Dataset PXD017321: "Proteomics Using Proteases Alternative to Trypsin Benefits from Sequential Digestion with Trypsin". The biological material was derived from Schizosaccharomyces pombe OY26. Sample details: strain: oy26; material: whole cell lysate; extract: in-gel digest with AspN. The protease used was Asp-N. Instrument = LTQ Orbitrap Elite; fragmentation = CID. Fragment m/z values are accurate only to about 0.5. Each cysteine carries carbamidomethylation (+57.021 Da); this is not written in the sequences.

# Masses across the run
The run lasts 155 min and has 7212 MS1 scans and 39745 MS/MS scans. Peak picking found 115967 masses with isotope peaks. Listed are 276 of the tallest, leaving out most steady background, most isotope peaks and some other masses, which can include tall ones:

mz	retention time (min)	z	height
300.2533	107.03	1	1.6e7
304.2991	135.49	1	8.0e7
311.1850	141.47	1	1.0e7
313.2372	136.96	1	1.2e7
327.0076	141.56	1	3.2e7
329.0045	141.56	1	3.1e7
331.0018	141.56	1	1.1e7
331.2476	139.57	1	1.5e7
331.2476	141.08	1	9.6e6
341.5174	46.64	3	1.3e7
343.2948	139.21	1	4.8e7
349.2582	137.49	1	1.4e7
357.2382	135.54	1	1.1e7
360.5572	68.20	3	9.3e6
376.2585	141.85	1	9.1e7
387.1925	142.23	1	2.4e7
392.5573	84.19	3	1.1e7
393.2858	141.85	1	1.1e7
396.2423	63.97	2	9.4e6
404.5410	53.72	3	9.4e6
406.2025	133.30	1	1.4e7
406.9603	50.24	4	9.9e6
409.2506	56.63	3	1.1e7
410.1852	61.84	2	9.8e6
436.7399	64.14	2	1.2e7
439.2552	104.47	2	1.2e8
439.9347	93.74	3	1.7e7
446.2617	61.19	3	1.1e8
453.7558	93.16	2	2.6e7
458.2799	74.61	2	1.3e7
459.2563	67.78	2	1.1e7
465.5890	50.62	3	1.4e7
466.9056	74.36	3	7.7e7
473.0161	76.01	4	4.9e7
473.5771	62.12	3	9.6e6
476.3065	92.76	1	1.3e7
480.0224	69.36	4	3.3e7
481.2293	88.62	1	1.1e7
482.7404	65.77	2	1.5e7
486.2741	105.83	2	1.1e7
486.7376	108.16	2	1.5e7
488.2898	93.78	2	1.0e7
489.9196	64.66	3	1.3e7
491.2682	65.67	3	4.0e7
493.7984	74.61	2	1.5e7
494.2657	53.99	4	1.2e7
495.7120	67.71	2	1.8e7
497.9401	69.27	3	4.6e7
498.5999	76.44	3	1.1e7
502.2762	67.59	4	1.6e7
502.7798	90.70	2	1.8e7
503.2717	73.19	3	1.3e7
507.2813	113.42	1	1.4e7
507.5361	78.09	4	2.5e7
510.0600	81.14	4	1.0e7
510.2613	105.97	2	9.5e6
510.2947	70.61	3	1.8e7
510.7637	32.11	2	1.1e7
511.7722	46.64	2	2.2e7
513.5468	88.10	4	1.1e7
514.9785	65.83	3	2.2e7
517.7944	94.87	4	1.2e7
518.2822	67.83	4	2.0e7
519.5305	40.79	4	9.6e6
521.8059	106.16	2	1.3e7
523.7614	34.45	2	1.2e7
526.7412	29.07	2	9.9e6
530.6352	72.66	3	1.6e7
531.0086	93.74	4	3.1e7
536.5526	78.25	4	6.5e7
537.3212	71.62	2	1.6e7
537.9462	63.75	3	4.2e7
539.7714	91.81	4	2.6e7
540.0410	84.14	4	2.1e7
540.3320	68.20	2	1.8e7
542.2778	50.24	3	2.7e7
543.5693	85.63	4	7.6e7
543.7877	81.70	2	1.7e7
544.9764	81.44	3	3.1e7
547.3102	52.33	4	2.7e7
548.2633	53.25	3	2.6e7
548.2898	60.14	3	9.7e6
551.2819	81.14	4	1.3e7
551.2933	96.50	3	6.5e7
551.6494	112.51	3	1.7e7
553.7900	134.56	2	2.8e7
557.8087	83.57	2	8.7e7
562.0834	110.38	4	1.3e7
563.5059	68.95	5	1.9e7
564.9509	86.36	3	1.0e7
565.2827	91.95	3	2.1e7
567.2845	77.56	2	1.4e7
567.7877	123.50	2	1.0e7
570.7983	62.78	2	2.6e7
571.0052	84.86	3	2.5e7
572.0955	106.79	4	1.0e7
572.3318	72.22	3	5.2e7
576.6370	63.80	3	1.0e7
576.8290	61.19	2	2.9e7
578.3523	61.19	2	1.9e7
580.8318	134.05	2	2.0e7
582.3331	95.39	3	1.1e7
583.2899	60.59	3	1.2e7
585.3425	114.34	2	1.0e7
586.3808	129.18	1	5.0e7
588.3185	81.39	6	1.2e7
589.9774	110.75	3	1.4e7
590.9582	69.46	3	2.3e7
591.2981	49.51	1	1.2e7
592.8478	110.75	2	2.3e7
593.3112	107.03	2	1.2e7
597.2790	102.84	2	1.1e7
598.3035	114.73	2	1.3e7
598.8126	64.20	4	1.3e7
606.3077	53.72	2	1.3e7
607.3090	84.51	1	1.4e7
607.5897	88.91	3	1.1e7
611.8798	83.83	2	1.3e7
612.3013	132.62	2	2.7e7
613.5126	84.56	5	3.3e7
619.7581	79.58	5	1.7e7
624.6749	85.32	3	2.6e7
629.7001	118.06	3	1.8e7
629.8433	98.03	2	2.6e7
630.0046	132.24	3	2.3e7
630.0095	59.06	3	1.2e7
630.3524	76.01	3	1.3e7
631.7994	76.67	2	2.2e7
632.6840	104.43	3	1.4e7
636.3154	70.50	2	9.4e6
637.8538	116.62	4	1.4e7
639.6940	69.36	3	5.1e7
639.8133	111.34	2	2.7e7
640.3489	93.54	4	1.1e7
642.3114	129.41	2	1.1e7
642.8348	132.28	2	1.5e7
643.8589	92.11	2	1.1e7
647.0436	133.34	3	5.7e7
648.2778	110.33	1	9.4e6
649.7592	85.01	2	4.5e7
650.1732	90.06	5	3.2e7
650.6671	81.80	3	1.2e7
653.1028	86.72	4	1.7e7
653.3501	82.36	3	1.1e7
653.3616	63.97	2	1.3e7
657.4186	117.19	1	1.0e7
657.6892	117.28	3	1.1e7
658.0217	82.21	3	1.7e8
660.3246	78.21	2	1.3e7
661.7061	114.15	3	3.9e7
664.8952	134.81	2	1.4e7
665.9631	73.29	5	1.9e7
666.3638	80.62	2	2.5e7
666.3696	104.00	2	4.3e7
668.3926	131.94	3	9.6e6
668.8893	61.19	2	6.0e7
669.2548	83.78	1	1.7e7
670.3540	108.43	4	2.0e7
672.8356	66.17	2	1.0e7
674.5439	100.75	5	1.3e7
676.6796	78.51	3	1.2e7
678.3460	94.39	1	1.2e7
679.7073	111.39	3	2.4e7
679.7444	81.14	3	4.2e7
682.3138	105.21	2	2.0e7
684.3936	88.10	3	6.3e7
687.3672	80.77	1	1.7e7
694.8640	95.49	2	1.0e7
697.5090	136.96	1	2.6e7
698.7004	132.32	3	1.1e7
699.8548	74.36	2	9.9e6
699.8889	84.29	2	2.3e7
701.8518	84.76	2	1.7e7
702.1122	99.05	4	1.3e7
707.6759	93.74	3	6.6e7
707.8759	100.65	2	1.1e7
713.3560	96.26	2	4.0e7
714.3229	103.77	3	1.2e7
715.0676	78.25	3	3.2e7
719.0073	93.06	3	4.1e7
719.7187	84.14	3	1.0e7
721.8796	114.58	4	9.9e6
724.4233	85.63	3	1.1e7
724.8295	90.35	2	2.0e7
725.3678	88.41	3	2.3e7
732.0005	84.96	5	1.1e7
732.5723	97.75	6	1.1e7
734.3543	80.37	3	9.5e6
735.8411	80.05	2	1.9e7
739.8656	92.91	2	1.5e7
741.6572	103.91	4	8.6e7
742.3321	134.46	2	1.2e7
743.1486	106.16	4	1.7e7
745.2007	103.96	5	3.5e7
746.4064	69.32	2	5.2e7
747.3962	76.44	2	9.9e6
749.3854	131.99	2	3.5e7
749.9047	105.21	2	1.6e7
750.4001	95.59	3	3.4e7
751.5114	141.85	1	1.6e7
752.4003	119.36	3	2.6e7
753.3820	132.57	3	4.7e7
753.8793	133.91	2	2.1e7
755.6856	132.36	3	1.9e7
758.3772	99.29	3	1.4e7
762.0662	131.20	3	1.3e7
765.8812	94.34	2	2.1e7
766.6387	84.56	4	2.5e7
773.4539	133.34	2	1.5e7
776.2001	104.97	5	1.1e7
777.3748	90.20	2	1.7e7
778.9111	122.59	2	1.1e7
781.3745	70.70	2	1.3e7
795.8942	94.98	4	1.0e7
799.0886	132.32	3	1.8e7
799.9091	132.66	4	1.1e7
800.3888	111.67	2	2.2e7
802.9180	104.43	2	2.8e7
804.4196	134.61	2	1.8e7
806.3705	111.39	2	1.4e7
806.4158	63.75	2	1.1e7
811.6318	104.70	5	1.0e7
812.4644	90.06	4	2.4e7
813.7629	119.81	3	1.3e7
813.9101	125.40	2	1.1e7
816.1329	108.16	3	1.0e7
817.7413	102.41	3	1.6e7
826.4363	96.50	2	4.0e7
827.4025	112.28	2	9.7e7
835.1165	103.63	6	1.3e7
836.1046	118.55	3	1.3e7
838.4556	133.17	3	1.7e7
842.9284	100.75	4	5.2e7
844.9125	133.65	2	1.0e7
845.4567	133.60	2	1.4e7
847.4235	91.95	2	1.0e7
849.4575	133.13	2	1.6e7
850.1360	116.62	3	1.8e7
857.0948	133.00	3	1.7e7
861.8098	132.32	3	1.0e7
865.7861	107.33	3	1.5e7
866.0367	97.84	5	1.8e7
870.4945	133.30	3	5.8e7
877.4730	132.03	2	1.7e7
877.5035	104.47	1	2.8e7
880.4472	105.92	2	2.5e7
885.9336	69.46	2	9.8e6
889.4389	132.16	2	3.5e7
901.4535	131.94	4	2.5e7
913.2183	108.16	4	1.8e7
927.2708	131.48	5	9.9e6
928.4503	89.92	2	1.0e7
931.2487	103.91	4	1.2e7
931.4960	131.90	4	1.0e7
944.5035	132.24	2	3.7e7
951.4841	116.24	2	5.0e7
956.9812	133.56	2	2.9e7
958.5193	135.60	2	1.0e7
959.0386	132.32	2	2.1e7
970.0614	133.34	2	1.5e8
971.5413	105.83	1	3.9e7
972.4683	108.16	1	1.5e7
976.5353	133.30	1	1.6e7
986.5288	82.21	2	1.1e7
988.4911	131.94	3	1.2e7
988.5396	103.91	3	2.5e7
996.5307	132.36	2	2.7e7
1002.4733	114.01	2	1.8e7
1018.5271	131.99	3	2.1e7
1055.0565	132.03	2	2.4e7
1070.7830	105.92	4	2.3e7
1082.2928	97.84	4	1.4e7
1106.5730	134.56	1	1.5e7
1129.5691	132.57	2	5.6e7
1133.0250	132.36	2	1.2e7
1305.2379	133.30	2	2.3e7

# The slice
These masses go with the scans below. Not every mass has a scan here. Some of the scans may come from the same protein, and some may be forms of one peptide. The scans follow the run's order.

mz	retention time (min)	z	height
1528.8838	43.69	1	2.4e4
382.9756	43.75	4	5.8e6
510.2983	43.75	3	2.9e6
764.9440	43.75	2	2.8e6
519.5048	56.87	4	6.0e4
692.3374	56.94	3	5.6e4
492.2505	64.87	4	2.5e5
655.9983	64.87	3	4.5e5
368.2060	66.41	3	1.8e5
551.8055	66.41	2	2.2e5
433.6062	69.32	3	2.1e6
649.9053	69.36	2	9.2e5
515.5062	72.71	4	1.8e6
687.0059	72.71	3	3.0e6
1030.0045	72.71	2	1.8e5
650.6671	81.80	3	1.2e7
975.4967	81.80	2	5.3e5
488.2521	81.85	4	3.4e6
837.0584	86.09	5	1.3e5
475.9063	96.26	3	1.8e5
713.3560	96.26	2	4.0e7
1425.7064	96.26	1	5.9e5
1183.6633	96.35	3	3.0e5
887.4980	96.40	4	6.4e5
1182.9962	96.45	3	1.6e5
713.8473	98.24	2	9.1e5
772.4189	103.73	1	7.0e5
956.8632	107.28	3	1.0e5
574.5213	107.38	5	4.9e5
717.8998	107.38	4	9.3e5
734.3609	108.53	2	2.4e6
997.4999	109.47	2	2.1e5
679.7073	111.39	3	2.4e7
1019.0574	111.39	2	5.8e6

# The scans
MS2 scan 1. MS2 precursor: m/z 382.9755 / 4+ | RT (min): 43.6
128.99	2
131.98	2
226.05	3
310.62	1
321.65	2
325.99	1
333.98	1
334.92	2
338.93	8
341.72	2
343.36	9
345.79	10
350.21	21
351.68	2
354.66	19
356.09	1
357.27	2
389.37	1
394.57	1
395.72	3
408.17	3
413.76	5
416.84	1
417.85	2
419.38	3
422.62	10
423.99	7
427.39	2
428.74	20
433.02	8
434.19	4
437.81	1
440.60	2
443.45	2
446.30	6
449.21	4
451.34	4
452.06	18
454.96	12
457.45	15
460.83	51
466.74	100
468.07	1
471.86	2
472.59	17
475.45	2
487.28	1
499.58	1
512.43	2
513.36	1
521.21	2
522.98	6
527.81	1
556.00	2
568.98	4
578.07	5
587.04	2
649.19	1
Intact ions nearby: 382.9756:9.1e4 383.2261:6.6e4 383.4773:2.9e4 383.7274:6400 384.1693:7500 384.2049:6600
What it could be: {"DKLKAERERGITI": "99%"}
Ion assignments: 131.98 (y1), 343.36 (b6++), 422.62 (y7++), 460.83 (b12-H2O+++), 466.74 (b12+++), 522.98 (y9++), 587.04 (y10++)

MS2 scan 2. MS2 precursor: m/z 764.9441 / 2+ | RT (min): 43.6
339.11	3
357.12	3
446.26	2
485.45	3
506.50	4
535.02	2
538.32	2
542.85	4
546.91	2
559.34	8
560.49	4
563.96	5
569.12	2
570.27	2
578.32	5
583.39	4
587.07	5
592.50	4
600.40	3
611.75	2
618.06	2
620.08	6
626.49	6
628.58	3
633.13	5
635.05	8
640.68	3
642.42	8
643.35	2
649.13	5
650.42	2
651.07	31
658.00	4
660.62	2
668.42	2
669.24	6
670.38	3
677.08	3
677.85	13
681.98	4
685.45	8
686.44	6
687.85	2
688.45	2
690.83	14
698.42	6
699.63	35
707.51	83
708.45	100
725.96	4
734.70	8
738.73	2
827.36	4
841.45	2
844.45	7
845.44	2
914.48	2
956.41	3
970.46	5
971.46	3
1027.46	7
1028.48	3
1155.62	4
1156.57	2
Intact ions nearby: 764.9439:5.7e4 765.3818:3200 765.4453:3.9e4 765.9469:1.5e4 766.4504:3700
What it could be: {"DKLKAERERGITI": "99%"}
Ion assignments: 339.11 (b3-H2O), 357.12 (b3), 538.32 (b5-H2O), 559.34 (y5), 560.49 (y5 iso1), 668.42 (b6-NH3), 685.45 (b6), 688.45 (y6), 690.83 (b12-NH3++ or b12-H2O++), 699.63 (b12++), 707.51 (y12++), 841.45 (b7), 844.45 (y7), 845.44 (y7 iso1), 970.46 (b8), 971.46 (b8 iso1)

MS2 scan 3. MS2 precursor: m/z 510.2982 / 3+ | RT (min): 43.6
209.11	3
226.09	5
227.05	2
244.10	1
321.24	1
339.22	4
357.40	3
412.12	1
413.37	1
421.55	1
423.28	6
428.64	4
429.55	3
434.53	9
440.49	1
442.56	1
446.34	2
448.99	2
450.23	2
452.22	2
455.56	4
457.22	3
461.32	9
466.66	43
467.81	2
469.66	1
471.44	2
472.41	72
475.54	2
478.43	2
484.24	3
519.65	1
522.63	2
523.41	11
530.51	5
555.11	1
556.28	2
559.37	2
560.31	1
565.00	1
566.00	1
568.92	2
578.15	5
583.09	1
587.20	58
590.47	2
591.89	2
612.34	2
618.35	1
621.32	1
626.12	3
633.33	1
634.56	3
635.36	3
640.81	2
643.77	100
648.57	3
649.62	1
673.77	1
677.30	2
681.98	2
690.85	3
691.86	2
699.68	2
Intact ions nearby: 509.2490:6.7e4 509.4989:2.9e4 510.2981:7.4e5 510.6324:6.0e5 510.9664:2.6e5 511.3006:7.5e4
What it could be: {"DKLKAERERGITI": "99%"}
Ion assignments: 226.09 (b2-H2O), 339.22 (b3-H2O), 357.40 (b3), 466.66 (b12+++), 472.41 (y12+++), 587.20 (y10++), 643.77 (y11++)

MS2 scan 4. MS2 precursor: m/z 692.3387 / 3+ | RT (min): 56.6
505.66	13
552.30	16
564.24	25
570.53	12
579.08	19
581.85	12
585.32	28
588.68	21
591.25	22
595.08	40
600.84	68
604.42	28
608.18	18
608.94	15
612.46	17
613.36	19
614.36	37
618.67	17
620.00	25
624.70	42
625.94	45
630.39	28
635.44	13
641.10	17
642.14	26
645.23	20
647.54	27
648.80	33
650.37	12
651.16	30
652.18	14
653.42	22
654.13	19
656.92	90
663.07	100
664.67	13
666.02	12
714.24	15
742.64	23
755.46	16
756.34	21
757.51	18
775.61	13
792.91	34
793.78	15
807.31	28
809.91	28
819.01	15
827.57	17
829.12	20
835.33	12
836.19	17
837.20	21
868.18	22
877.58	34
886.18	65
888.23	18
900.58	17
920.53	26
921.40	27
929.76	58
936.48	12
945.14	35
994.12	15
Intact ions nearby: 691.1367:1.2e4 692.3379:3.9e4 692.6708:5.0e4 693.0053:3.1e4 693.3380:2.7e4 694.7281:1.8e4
What it could be: {"DAPGHRDFIKNM(+15.99)ITGTSQA": "98%"}
Ion assignments: 564.24 (y6), 756.34 (b13++), 868.18 (y15++), 886.18 (b16++), 929.76 (b17++), 945.14 (y17++)

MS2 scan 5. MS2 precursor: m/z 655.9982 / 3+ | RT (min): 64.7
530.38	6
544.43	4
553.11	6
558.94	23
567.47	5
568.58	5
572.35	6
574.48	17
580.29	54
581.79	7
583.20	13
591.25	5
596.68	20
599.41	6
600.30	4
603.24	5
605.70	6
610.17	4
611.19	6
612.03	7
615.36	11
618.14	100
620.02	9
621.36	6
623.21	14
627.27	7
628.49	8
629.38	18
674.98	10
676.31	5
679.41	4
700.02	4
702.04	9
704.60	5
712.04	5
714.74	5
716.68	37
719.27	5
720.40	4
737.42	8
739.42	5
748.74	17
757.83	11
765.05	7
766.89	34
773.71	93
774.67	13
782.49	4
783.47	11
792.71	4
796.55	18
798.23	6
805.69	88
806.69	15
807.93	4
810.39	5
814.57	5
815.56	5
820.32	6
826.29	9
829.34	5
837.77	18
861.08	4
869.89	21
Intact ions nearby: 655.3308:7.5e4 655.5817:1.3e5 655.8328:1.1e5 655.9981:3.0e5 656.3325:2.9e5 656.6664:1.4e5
What it could be: {"DLKNM(+15.99)IAAAREAREQYA": "90%"}
Ion assignments: 580.29 (y15+++), 583.20 (y10++), 615.36 (b11++), 674.98 (y12++), 737.42 (y6), 748.74 (y13++), 805.69 (y14++), 869.89 (y15++)

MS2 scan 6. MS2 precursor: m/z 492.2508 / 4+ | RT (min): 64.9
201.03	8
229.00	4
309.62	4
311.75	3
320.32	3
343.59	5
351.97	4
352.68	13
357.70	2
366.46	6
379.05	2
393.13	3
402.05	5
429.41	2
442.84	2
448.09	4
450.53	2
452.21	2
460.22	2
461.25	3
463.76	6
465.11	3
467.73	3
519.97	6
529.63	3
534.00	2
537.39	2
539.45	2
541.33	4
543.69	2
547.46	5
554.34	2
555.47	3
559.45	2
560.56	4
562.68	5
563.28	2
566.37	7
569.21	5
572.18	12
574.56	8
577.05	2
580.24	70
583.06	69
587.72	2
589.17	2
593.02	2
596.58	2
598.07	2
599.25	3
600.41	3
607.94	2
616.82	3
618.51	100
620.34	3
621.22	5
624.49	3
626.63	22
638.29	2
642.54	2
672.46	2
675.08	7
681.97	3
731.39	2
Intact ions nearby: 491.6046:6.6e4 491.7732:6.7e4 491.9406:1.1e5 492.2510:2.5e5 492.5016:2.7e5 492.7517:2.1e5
What it could be: {"DLKNM(+15.99)IAAAREAREQYA": "99%"}
Ion assignments: 572.18 (b15+++), 580.24 (y15+++), 583.06 (y10++), 618.51 (y11++), 626.63 (b16+++), 731.39 (b6)

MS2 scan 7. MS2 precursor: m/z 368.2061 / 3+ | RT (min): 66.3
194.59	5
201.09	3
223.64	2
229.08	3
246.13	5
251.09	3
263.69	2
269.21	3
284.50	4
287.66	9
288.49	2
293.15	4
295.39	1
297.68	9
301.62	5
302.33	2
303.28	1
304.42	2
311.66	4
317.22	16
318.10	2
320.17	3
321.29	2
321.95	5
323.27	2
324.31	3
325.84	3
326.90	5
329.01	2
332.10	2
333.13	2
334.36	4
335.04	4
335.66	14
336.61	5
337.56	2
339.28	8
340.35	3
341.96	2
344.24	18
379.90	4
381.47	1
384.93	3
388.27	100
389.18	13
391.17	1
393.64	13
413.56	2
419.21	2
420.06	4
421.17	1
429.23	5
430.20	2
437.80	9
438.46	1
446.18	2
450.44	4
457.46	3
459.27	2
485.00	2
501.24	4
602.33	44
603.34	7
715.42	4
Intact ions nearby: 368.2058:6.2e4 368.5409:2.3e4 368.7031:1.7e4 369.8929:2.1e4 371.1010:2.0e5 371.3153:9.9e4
What it could be: {"DLKNMIAAAR": "99%"}
Ion assignments: 246.13 (y2), 317.22 (y3), 339.28 (b3-H2O), 388.27 (y4), 389.18 (y4 iso1), 393.64 (b7++), 437.80 (y8++), 501.24 (y5), 602.33 (b5), 603.34 (b5 iso1), 715.42 (b6)

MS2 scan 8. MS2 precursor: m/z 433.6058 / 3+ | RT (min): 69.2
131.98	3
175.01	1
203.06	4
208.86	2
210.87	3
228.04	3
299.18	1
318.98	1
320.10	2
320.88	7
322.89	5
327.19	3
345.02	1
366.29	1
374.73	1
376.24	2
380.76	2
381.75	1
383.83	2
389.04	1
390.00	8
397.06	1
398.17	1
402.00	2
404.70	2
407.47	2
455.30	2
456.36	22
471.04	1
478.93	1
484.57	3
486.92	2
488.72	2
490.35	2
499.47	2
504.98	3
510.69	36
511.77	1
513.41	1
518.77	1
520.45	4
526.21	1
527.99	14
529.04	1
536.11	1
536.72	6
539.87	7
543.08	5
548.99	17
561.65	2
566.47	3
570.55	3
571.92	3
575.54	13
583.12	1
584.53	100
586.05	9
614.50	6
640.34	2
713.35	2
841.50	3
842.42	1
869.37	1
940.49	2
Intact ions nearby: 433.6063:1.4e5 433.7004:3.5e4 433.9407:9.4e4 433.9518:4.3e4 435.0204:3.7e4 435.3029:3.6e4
What it could be: {"AGVVKGKTLLEAI": "99%"}
Ion assignments: 131.98 (y1), 203.06 (y2), 228.04 (b3), 320.88 (b7++), 327.19 (b4), 484.57 (b10++), 539.87 (b11-H2O++), 548.99 (b11++), 575.54 (b12-H2O++), 584.53 (b12++), 586.05 (y11++), 614.50 (y12++)

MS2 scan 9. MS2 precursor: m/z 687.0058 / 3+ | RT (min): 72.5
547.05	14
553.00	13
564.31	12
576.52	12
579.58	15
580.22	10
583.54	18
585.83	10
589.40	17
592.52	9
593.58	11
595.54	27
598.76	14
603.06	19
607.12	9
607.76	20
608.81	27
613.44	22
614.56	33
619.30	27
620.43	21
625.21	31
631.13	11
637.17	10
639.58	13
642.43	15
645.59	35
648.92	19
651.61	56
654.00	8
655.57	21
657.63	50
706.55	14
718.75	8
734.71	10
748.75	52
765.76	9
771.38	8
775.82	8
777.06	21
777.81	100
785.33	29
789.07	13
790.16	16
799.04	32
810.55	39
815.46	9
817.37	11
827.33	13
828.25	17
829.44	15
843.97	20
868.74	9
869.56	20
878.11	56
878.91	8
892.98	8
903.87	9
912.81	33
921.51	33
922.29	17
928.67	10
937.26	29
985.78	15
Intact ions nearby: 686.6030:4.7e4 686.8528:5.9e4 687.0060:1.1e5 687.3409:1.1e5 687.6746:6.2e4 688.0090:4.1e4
Against scan 4, this peptide measures about 16.00 Da lighter. The peaks in common include scan 4's y6. Moved by the same mass, divided by the ion's charge: scan 4's b13++ to 748.75, b16++ to 878.11, b17++ to 921.51, y17++ to 937.26.
What it could be: {"DAPGHRDFIKNMITGTSQA": "99%"}
Ion assignments: 564.31 (y6), 625.21 (y17+++), 657.63 (b18+++), 748.75 (b13++), 799.04 (b14++), 878.11 (b16++), 921.51 (b17++), 937.26 (y17++)

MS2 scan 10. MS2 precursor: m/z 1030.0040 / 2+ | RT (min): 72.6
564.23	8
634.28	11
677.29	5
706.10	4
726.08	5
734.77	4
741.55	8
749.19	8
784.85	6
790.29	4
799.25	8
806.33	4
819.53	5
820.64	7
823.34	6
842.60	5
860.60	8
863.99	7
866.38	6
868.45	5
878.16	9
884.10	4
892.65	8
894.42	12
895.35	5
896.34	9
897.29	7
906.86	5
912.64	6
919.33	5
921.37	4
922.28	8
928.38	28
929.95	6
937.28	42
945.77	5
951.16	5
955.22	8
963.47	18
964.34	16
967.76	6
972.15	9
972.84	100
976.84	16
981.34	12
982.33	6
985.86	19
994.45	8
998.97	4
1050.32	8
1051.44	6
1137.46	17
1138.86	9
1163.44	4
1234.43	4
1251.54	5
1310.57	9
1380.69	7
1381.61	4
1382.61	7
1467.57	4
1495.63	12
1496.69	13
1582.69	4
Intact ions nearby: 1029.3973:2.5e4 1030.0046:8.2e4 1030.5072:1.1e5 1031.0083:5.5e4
What it could be: {"DAPGHRDFIKNMITGTSQA": "99%"}
Ion assignments: 564.23 (y6), 634.28 (b6), 677.29 (y7), 749.19 (b7), 790.29 (y8-H2O), 878.16 (b8-H2O or b16++), 896.34 (b8), 897.29 (b8 iso1), 922.28 (y9), 937.28 (y17++), 963.47 (y18-H2O++), 972.84 (y18++), 981.34 (a9), 985.86 (b18++), 1050.32 (y10), 1051.44 (y10 iso1), 1137.46 (b10), 1163.44 (y11), 1234.43 (b11-NH3), 1251.54 (b11), 1310.57 (y12), 1382.61 (b12), 1495.63 (b13), 1496.69 (b13 iso1)

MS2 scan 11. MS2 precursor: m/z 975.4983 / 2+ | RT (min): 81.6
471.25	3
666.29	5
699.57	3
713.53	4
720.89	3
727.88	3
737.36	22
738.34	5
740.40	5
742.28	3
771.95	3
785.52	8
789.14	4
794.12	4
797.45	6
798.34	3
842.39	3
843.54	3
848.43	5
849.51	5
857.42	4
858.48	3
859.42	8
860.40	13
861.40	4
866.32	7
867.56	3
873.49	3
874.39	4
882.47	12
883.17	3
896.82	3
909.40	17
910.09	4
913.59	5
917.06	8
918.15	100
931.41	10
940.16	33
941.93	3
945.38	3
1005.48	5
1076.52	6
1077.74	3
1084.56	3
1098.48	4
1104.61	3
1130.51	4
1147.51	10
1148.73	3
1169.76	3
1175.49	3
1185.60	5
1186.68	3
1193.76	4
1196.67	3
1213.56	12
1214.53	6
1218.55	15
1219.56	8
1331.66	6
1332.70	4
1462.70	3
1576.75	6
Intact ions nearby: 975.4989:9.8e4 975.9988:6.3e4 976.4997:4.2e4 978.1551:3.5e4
Against scan 5, this peptide measures about 15.99 Da lighter. The peaks in common include that scan's y6. Shifted by that mass, divided by the ion's charge: scan 5's y13++ to 740.40, y14++ to 797.45.
What it could be: {"DLKNMIAAAREAREQYA": "99%"}
Ion assignments: 471.25 (b4), 666.29 (y5), 737.36 (y6), 738.34 (y6 iso1), 740.40 (y13++), 797.45 (y14++), 848.43 (y7-H2O), 857.42 (b8), 866.32 (y7), 909.40 (y16-H2O++ or y16-NH3++), 918.15 (y16++), 931.41 (b16++), 1005.48 (y8-NH3), 1076.52 (y9-NH3), 1084.56 (b10), 1147.51 (y10-NH3), 1185.60 (a11), 1196.67 (b11-NH3), 1213.56 (b11), 1214.53 (b11 iso1), 1218.55 (y11-NH3), 1219.56 (y11-NH3 iso1), 1331.66 (y12-NH3), 1332.70 (y12-NH3 iso1), 1462.70 (y13-NH3), 1576.75 (y14-NH3)

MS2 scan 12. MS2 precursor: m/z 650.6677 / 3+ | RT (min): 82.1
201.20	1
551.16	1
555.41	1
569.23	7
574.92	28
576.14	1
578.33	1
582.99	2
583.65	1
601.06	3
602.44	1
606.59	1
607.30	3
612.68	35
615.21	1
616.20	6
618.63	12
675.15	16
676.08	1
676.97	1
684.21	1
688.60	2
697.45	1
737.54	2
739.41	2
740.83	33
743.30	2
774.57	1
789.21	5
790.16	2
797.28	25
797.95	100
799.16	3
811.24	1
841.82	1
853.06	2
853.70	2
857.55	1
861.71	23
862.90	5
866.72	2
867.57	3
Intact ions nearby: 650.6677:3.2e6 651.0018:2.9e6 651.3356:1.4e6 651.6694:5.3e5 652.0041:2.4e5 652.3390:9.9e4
Relative to scan 5, this peptide measures about 15.99 Da lighter. The peaks in common include scan 5's y10++ and y12++. Moved by the same mass, divided by the ion's charge: that scan's b11++ to 607.30, y13++ to 740.83, y14++ to 797.28, y15++ to 861.71, y15+++ to 574.92.
What it could be: {"DLKNMIAAAREAREQYA": "99%"}
Ion assignments: 574.92 (y15+++), 582.99 (y10++), 607.30 (b11++), 612.68 (y16+++), 618.63 (y11++), 675.15 (y12++), 740.83 (y13++), 797.28 (y14++), 861.71 (y15++)

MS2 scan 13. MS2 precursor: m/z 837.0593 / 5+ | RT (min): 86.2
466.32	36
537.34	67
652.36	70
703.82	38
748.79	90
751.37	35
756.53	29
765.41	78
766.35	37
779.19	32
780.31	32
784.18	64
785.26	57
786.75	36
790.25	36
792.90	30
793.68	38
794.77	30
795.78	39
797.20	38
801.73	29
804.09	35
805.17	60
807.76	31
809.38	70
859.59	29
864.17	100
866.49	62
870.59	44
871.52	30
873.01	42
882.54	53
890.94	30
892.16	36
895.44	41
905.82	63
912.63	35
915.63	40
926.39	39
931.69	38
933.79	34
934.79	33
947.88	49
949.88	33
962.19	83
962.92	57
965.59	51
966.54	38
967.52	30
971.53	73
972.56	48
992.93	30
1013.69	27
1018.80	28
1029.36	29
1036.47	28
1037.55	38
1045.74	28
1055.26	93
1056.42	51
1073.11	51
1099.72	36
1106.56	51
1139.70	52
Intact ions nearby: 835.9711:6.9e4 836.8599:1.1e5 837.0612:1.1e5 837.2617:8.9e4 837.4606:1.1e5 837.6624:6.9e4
What it could be: {"DKLKAERERGITIDIALWKFETPKYNVTVIDAPGHR selected as M+1": "90%"}
Ion assignments: 466.32 (y4), 537.34 (y5), 652.36 (y6), 765.41 (y7), 766.35 (y7 iso1), 965.59 (y9), 966.54 (y9 iso1), 1036.47 (y18++), 1055.26 (b18++)

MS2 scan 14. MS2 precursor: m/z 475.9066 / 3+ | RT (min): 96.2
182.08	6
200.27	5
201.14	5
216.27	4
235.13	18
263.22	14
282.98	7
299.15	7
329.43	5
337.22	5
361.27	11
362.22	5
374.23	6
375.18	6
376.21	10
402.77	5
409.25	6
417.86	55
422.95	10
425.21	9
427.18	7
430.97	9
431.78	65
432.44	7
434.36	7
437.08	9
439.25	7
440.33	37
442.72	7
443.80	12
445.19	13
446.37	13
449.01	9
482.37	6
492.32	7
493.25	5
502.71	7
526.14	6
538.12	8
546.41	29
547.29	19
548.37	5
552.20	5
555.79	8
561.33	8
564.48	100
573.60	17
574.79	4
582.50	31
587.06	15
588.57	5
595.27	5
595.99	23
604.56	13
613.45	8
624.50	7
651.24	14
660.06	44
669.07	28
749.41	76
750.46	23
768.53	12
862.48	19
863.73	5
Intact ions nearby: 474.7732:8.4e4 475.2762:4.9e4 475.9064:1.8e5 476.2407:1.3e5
Relative to scan 10, the neutral mass is about 633.30 Da lighter. Recurring here: that scan's y6. Moved by the same mass, divided by the ion's charge: scan 10's b8 to 263.22 (b2 here), b12 to 749.41 (b6 here), b13 to 862.48 (b7 here), b18++ to 669.07 (b12++ here).
What it could be: {"DFIKNMITGTSQA": "99%"}
Ion assignments: 201.14 (y2-NH3), 235.13 (a2), 263.22 (b2), 375.18 (b6++), 376.21 (b3), 422.95 (b7-H2O++), 431.78 (b7++), 445.19 (y5-H2O), 482.37 (b8++), 561.33 (b10++), 564.48 (y6), 582.50 (y11++), 595.99 (b11-H2O++), 660.06 (b12-H2O++), 669.07 (b12++), 749.41 (b6), 750.46 (b6 iso1), 862.48 (b7)

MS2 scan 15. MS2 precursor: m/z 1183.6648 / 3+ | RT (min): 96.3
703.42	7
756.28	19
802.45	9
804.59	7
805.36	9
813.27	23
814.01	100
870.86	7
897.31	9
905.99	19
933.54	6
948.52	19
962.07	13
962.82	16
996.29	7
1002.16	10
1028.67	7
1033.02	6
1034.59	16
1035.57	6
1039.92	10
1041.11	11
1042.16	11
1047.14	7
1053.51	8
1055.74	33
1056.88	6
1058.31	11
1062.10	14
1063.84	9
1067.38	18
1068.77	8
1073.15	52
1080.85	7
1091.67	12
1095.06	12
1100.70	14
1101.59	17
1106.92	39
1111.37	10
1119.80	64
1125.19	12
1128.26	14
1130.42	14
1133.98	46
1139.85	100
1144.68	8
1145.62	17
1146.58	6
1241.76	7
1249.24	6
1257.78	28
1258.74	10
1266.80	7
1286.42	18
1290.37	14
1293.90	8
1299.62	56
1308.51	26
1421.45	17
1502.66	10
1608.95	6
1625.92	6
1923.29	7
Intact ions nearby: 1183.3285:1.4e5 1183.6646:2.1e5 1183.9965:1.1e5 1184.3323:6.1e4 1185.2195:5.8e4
What it could be: {"DKLKAERERGITIDIALWKFETPKYNVTVI selected as M+2": "60%"}
Ion assignments: 756.28 (b13++), 905.99 (b16++), 933.54 (y8), 1034.59 (y9), 1035.57 (y9 iso1), 1039.92 (b26+++), 1144.68 (y29+++), 1145.62 (y10-H2O), 1625.92 (b14), 1923.29 (b17)

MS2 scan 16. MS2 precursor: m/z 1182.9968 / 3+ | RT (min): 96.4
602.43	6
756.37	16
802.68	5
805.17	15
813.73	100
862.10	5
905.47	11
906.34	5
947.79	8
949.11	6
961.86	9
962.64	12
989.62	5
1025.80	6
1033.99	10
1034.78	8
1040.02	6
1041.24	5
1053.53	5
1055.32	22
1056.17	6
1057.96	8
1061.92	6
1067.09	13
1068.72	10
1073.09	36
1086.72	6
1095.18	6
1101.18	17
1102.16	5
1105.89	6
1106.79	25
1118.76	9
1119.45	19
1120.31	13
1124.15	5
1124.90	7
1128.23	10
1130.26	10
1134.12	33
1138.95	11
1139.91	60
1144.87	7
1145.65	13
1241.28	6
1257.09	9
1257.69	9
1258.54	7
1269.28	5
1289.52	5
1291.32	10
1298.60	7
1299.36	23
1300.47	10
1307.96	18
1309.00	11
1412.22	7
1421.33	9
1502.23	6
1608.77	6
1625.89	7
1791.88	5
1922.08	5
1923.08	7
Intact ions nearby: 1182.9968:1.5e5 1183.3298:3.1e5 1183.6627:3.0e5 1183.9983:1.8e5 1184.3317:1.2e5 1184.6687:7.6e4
What it could be: {"DKLKAERERGITIDIALWKFETPKYNVTVI": "90%"}
Ion assignments: 756.37 (b13++), 813.73 (b14++), 905.47 (b16++ or y15++), 961.86 (y16++ or b17++), 1055.32 (b18++), 1073.09 (b27+++), 1119.45 (b19++), 1144.87 (y29+++), 1145.65 (y10-H2O), 1257.09 (b21++), 1289.52 (y22++), 1307.96 (b22++), 1625.89 (b14), 1922.08 (y16), 1923.08 (b17)

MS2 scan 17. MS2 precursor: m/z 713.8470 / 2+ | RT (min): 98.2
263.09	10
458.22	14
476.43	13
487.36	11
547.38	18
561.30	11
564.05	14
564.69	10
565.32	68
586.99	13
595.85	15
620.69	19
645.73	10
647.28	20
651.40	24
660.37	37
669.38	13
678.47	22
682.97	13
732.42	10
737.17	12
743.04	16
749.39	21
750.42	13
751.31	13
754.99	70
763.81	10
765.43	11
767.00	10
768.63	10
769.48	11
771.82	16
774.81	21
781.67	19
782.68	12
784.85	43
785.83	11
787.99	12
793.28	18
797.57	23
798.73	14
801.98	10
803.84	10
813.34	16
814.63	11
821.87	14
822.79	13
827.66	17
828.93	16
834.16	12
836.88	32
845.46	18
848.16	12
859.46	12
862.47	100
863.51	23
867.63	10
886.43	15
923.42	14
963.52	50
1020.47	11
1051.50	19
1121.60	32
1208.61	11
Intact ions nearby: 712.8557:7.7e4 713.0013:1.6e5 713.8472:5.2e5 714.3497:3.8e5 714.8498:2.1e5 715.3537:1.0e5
Compared with scan 14, the neutral mass is about 0.98 Da heavier. Shared peaks include that scan's b2, b6 and b7.
What it could be: {"DFIKNMITGTSQ(+0.98)A": "99%"}
Ion assignments: 263.09 (b2), 487.36 (b4-NH3), 565.32 (y6), 660.37 (y7-H2O or b12-H2O++), 678.47 (y7), 732.42 (b6-NH3), 749.39 (b6), 750.42 (b6 iso1), 845.46 (b7-NH3), 862.47 (b7), 863.51 (b7 iso1), 923.42 (y9), 963.52 (b8), 1020.47 (b9), 1051.50 (y10), 1121.60 (b10), 1208.61 (b11)

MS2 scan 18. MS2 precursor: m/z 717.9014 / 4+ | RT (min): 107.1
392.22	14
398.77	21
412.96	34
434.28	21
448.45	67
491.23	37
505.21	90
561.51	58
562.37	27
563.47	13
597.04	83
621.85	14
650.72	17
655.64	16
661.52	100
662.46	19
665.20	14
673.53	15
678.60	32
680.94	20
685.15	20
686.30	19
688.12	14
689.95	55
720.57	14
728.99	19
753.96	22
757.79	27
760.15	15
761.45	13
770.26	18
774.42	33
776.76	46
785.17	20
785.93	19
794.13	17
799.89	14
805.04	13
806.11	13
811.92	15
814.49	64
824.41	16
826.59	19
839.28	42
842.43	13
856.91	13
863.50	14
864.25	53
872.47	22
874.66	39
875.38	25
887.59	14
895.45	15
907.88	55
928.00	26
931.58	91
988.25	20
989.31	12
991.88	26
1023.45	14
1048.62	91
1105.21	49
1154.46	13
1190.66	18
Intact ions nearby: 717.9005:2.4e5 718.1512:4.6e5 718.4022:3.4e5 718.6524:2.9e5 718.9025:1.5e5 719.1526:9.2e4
What it could be: {"DGQTREHALLAYTLGVKQLIVAVNKM": "99%"}
Ion assignments: 392.22 (y3), 412.96 (b7++), 448.45 (b8++), 491.23 (y4), 561.51 (b10++), 597.04 (b11++), 661.52 (y6), 662.46 (y6 iso1), 678.60 (b12++), 728.99 (b13++), 757.79 (y14++), 774.42 (y7), 805.04 (b15-H2O++), 824.41 (b7), 839.28 (y15++), 863.50 (b16++), 874.66 (y16++), 887.59 (y8), 895.45 (b8), 991.88 (b18++), 1023.45 (y19++), 1154.46 (b21++)

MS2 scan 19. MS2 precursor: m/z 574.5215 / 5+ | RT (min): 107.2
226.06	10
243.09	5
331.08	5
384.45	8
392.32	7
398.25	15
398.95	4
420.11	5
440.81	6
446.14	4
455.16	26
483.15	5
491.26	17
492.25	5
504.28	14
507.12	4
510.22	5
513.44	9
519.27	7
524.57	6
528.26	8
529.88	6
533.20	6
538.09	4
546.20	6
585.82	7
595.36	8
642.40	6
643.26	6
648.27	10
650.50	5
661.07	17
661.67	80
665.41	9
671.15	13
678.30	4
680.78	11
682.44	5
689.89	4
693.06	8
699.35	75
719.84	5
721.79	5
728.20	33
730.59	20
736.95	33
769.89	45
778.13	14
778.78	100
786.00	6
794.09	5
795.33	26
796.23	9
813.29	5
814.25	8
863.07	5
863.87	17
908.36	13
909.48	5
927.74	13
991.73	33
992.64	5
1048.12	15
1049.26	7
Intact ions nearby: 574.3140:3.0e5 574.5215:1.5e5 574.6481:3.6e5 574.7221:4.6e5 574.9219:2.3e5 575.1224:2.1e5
The same neutral mass as scan 18, at another charge and at about the same time. Shared peaks include that scan's b16++, b18++, y3 and y4.
What it could be: {"DGQTREHALLAYTLGVKQLIVAVNKM": "99%"}
Ion assignments: 392.32 (y3), 491.26 (y4), 492.25 (y4 iso1), 650.50 (y12++), 661.67 (b18+++ or y6), 699.35 (b19+++), 728.20 (y20+++), 736.95 (b20+++), 769.89 (b21+++), 814.25 (b15++), 863.87 (b16++), 927.74 (b17++), 991.73 (b18++), 1048.12 (b19++)

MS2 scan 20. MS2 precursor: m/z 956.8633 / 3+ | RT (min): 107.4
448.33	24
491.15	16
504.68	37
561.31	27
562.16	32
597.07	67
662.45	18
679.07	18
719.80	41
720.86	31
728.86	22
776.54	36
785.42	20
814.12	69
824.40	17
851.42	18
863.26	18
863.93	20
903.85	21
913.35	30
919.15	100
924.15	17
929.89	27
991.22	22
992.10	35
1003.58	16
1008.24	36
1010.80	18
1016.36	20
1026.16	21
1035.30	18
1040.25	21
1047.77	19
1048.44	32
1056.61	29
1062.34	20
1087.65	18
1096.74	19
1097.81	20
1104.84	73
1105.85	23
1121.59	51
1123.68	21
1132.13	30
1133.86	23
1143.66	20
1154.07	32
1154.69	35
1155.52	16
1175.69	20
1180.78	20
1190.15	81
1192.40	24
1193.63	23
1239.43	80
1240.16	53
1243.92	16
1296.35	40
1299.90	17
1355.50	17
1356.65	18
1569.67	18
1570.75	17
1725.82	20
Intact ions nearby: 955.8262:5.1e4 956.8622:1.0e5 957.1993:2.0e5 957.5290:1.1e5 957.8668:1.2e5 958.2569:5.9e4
The same neutral mass as scan 19, at another charge and at about the same time. Shared peaks include that scan's b15++, b16++, b19++ and y4.
What it could be: {"DGQTREHALLAYTLGVKQLIVAVNKM": "99%"}
Ion assignments: 448.33 (b8++), 491.15 (y4), 504.68 (b9++), 561.31 (b10++), 562.16 (y5), 597.07 (b11++), 719.80 (b13-H2O++), 728.86 (b13++), 776.54 (b14-H2O++), 785.42 (b14++), 814.12 (b15++), 824.40 (b7), 863.93 (b16++), 991.22 (b18++ or b9-NH3), 1008.24 (b9), 1048.44 (b19++), 1104.84 (b20++), 1121.59 (b10), 1143.66 (y10), 1154.07 (b21++), 1180.78 (b22-H2O++), 1190.15 (b22++), 1192.40 (b11), 1239.43 (b23++), 1296.35 (b24++), 1299.90 (y12), 1355.50 (b12), 1569.67 (b14), 1570.75 (b14 iso1), 1725.82 (b16)

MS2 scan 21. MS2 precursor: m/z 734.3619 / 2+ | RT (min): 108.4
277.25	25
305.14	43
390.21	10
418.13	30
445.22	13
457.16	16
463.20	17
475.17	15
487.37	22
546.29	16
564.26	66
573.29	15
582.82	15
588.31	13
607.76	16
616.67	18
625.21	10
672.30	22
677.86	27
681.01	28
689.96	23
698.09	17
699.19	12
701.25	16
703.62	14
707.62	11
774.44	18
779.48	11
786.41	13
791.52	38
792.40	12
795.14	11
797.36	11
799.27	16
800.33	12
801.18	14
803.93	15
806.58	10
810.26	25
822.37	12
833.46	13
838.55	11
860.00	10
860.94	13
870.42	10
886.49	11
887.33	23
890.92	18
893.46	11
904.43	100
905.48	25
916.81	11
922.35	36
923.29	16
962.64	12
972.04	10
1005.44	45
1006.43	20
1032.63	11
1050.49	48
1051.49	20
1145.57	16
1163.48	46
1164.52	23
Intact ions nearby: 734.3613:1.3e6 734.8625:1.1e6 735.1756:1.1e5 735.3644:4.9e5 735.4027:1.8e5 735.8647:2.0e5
Relative to scan 14, this peptide measures about 42.01 Da heavier. Shared peaks include that scan's y6. Moved by the same mass: that scan's b3 to 418.13, b6 to 791.52, b7 to 904.43.
What it could be: {"(+42.01)-DFIKNMITGTSQA": "75%"}
Ion assignments: 305.14 (y3), 390.21 (a3), 418.13 (b3), 445.22 (y5-H2O), 463.20 (y5), 546.29 (b4), 564.26 (y6), 791.52 (b6), 792.40 (b6 iso1), 886.49 (b7-H2O), 904.43 (b7), 905.48 (b7 iso1), 922.35 (y9), 923.29 (y9 iso1), 1005.44 (b8), 1006.43 (b8 iso1), 1050.49 (y10), 1051.49 (y10 iso1), 1145.57 (b10-H2O or y11-H2O), 1163.48 (y11 or b10)

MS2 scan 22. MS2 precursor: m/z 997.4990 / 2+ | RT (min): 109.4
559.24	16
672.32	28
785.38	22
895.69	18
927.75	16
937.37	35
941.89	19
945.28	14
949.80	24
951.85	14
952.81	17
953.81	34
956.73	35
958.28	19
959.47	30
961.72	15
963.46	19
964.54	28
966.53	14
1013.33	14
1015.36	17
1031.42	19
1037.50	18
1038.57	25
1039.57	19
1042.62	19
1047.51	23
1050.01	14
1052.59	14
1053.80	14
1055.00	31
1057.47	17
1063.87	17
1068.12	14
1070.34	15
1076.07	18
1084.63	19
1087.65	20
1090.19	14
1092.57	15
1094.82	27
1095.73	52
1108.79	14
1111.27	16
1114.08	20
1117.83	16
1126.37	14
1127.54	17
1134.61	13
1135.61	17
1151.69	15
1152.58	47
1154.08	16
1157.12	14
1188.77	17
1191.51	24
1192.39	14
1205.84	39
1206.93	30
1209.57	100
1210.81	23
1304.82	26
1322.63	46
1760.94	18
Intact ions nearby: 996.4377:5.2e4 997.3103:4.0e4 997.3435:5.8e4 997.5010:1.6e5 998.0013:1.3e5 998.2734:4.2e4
What it could be: {"DCAVLIIGGGTGEFEAGISK": "90%"}
Ion assignments: 559.24 (b5), 672.32 (b6), 785.38 (b7), 937.37 (y9), 956.73 (b10), 1038.57 (y10), 1057.47 (b11), 1095.73 (y11), 1134.61 (y12-H2O), 1135.61 (y12-NH3), 1152.58 (y12), 1191.51 (y13-H2O), 1192.39 (y13-H2O iso1), 1209.57 (y13), 1322.63 (y14), 1760.94 (b18)

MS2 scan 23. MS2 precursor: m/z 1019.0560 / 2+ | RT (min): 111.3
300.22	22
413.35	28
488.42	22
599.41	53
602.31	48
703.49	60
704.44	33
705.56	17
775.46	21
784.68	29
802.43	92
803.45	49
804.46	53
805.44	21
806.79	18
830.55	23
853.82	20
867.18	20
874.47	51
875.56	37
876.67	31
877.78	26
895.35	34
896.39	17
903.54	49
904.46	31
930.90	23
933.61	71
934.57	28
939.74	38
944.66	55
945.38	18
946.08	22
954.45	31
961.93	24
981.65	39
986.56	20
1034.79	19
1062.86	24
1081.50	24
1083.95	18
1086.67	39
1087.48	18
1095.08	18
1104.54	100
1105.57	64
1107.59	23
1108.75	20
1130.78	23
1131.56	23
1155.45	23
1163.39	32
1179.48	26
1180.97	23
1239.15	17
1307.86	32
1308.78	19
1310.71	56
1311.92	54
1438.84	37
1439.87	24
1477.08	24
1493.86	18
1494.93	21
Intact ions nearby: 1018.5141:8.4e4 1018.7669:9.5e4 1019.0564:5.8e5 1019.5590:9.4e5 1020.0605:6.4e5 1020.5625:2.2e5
What it could be: {"DIALWKFETPKYNVTVI": "99%"}
Ion assignments: 300.22 (b3), 413.35 (b4), 599.41 (b5), 874.47 (b7), 933.61 (y8), 934.57 (y8 iso1), 986.56 (b8-NH3), 1104.54 (b9), 1105.57 (b9 iso1), 1310.71 (y11), 1438.84 (y12), 1439.87 (y12 iso1)

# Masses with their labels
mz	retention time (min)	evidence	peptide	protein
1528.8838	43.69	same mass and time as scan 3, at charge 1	DKLKAERERGITI	tef101 (or a close relative)
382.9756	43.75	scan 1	DKLKAERERGITI	tef101 (or a close relative)
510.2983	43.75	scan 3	DKLKAERERGITI	tef101 (or a close relative)
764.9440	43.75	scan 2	DKLKAERERGITI	tef101 (or a close relative)
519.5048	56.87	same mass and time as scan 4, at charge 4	DAPGHRDFIKNM(+15.99)ITGTSQA	tef101 (or a close relative)
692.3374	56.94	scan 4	DAPGHRDFIKNM(+15.99)ITGTSQA	tef101 (or a close relative)
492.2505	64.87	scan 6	DLKNM(+15.99)IAAAREAREQYA	met26
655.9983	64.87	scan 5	DLKNM(+15.99)IAAAREAREQYA	met26
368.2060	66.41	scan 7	DLKNMIAAAR	met26
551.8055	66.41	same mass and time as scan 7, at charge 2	DLKNMIAAAR	met26
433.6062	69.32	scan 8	AGVVKGKTLLEAI	tef101 (or a close relative)
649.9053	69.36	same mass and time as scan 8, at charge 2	AGVVKGKTLLEAI	tef101 (or a close relative)
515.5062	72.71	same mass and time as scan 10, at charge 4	DAPGHRDFIKNMITGTSQA	tef101 (or a close relative)
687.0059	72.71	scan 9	DAPGHRDFIKNMITGTSQA	tef101 (or a close relative)
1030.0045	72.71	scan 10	DAPGHRDFIKNMITGTSQA	tef101 (or a close relative)
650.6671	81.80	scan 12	DLKNMIAAAREAREQYA	met26
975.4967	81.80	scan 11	DLKNMIAAAREAREQYA	met26
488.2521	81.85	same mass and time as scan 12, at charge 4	DLKNMIAAAREAREQYA	met26
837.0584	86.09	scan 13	DKLKAERERGITIDIALWKFETPKYNVTVIDAPGHR selected as M+1	tef101 (or a close relative)
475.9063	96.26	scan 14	DFIKNMITGTSQA	tef101 (or a close relative)
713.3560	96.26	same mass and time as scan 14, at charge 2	DFIKNMITGTSQA	tef101 (or a close relative)
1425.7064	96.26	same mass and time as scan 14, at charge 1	DFIKNMITGTSQA	tef101 (or a close relative)
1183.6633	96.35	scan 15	DKLKAERERGITIDIALWKFETPKYNVTVI selected as M+2 (uncertain)	tef101 (or a close relative), if the peptide is right
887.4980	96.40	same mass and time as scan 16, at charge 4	DKLKAERERGITIDIALWKFETPKYNVTVI	tef101 (or a close relative)
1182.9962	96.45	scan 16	DKLKAERERGITIDIALWKFETPKYNVTVI	tef101 (or a close relative)
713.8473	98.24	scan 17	DFIKNMITGTSQ(+0.98)A	tef101 (or a close relative)
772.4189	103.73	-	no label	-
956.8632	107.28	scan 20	DGQTREHALLAYTLGVKQLIVAVNKM	tef101 (or a close relative)
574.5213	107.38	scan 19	DGQTREHALLAYTLGVKQLIVAVNKM	tef101 (or a close relative)
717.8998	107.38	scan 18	DGQTREHALLAYTLGVKQLIVAVNKM	tef101 (or a close relative)
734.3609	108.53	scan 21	(+42.01)-DFIKNMITGTSQA (uncertain)	tef101 (or a close relative), if the peptide is right
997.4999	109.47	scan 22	DCAVLIIGGGTGEFEAGISK	tef101
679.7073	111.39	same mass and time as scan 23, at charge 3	DIALWKFETPKYNVTVI	tef101 (or a close relative)
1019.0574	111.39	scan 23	DIALWKFETPKYNVTVI	tef101 (or a close relative)

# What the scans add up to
- Scans 1, 2, 3, 4, 8, 9, 10, 13, 14, 16, 17, 18, 19, 20, 22 and 23: 9 peptides of Elongation factor 1-alpha-A (tef101, P0CT53). These scans cover residues 61-155 and 218-230 of its 460 residues. 8 of the peptides could also come from a close relative. Scans 15 and 21 may belong here too.
- Scans 5, 6, 7, 11 and 12: 2 peptides of Probable 5-methyltetrahydropteroyltriglutamate--homocysteine methyltransferase (met26, Q9UT19). These scans cover residues 748-764 of its 764 residues.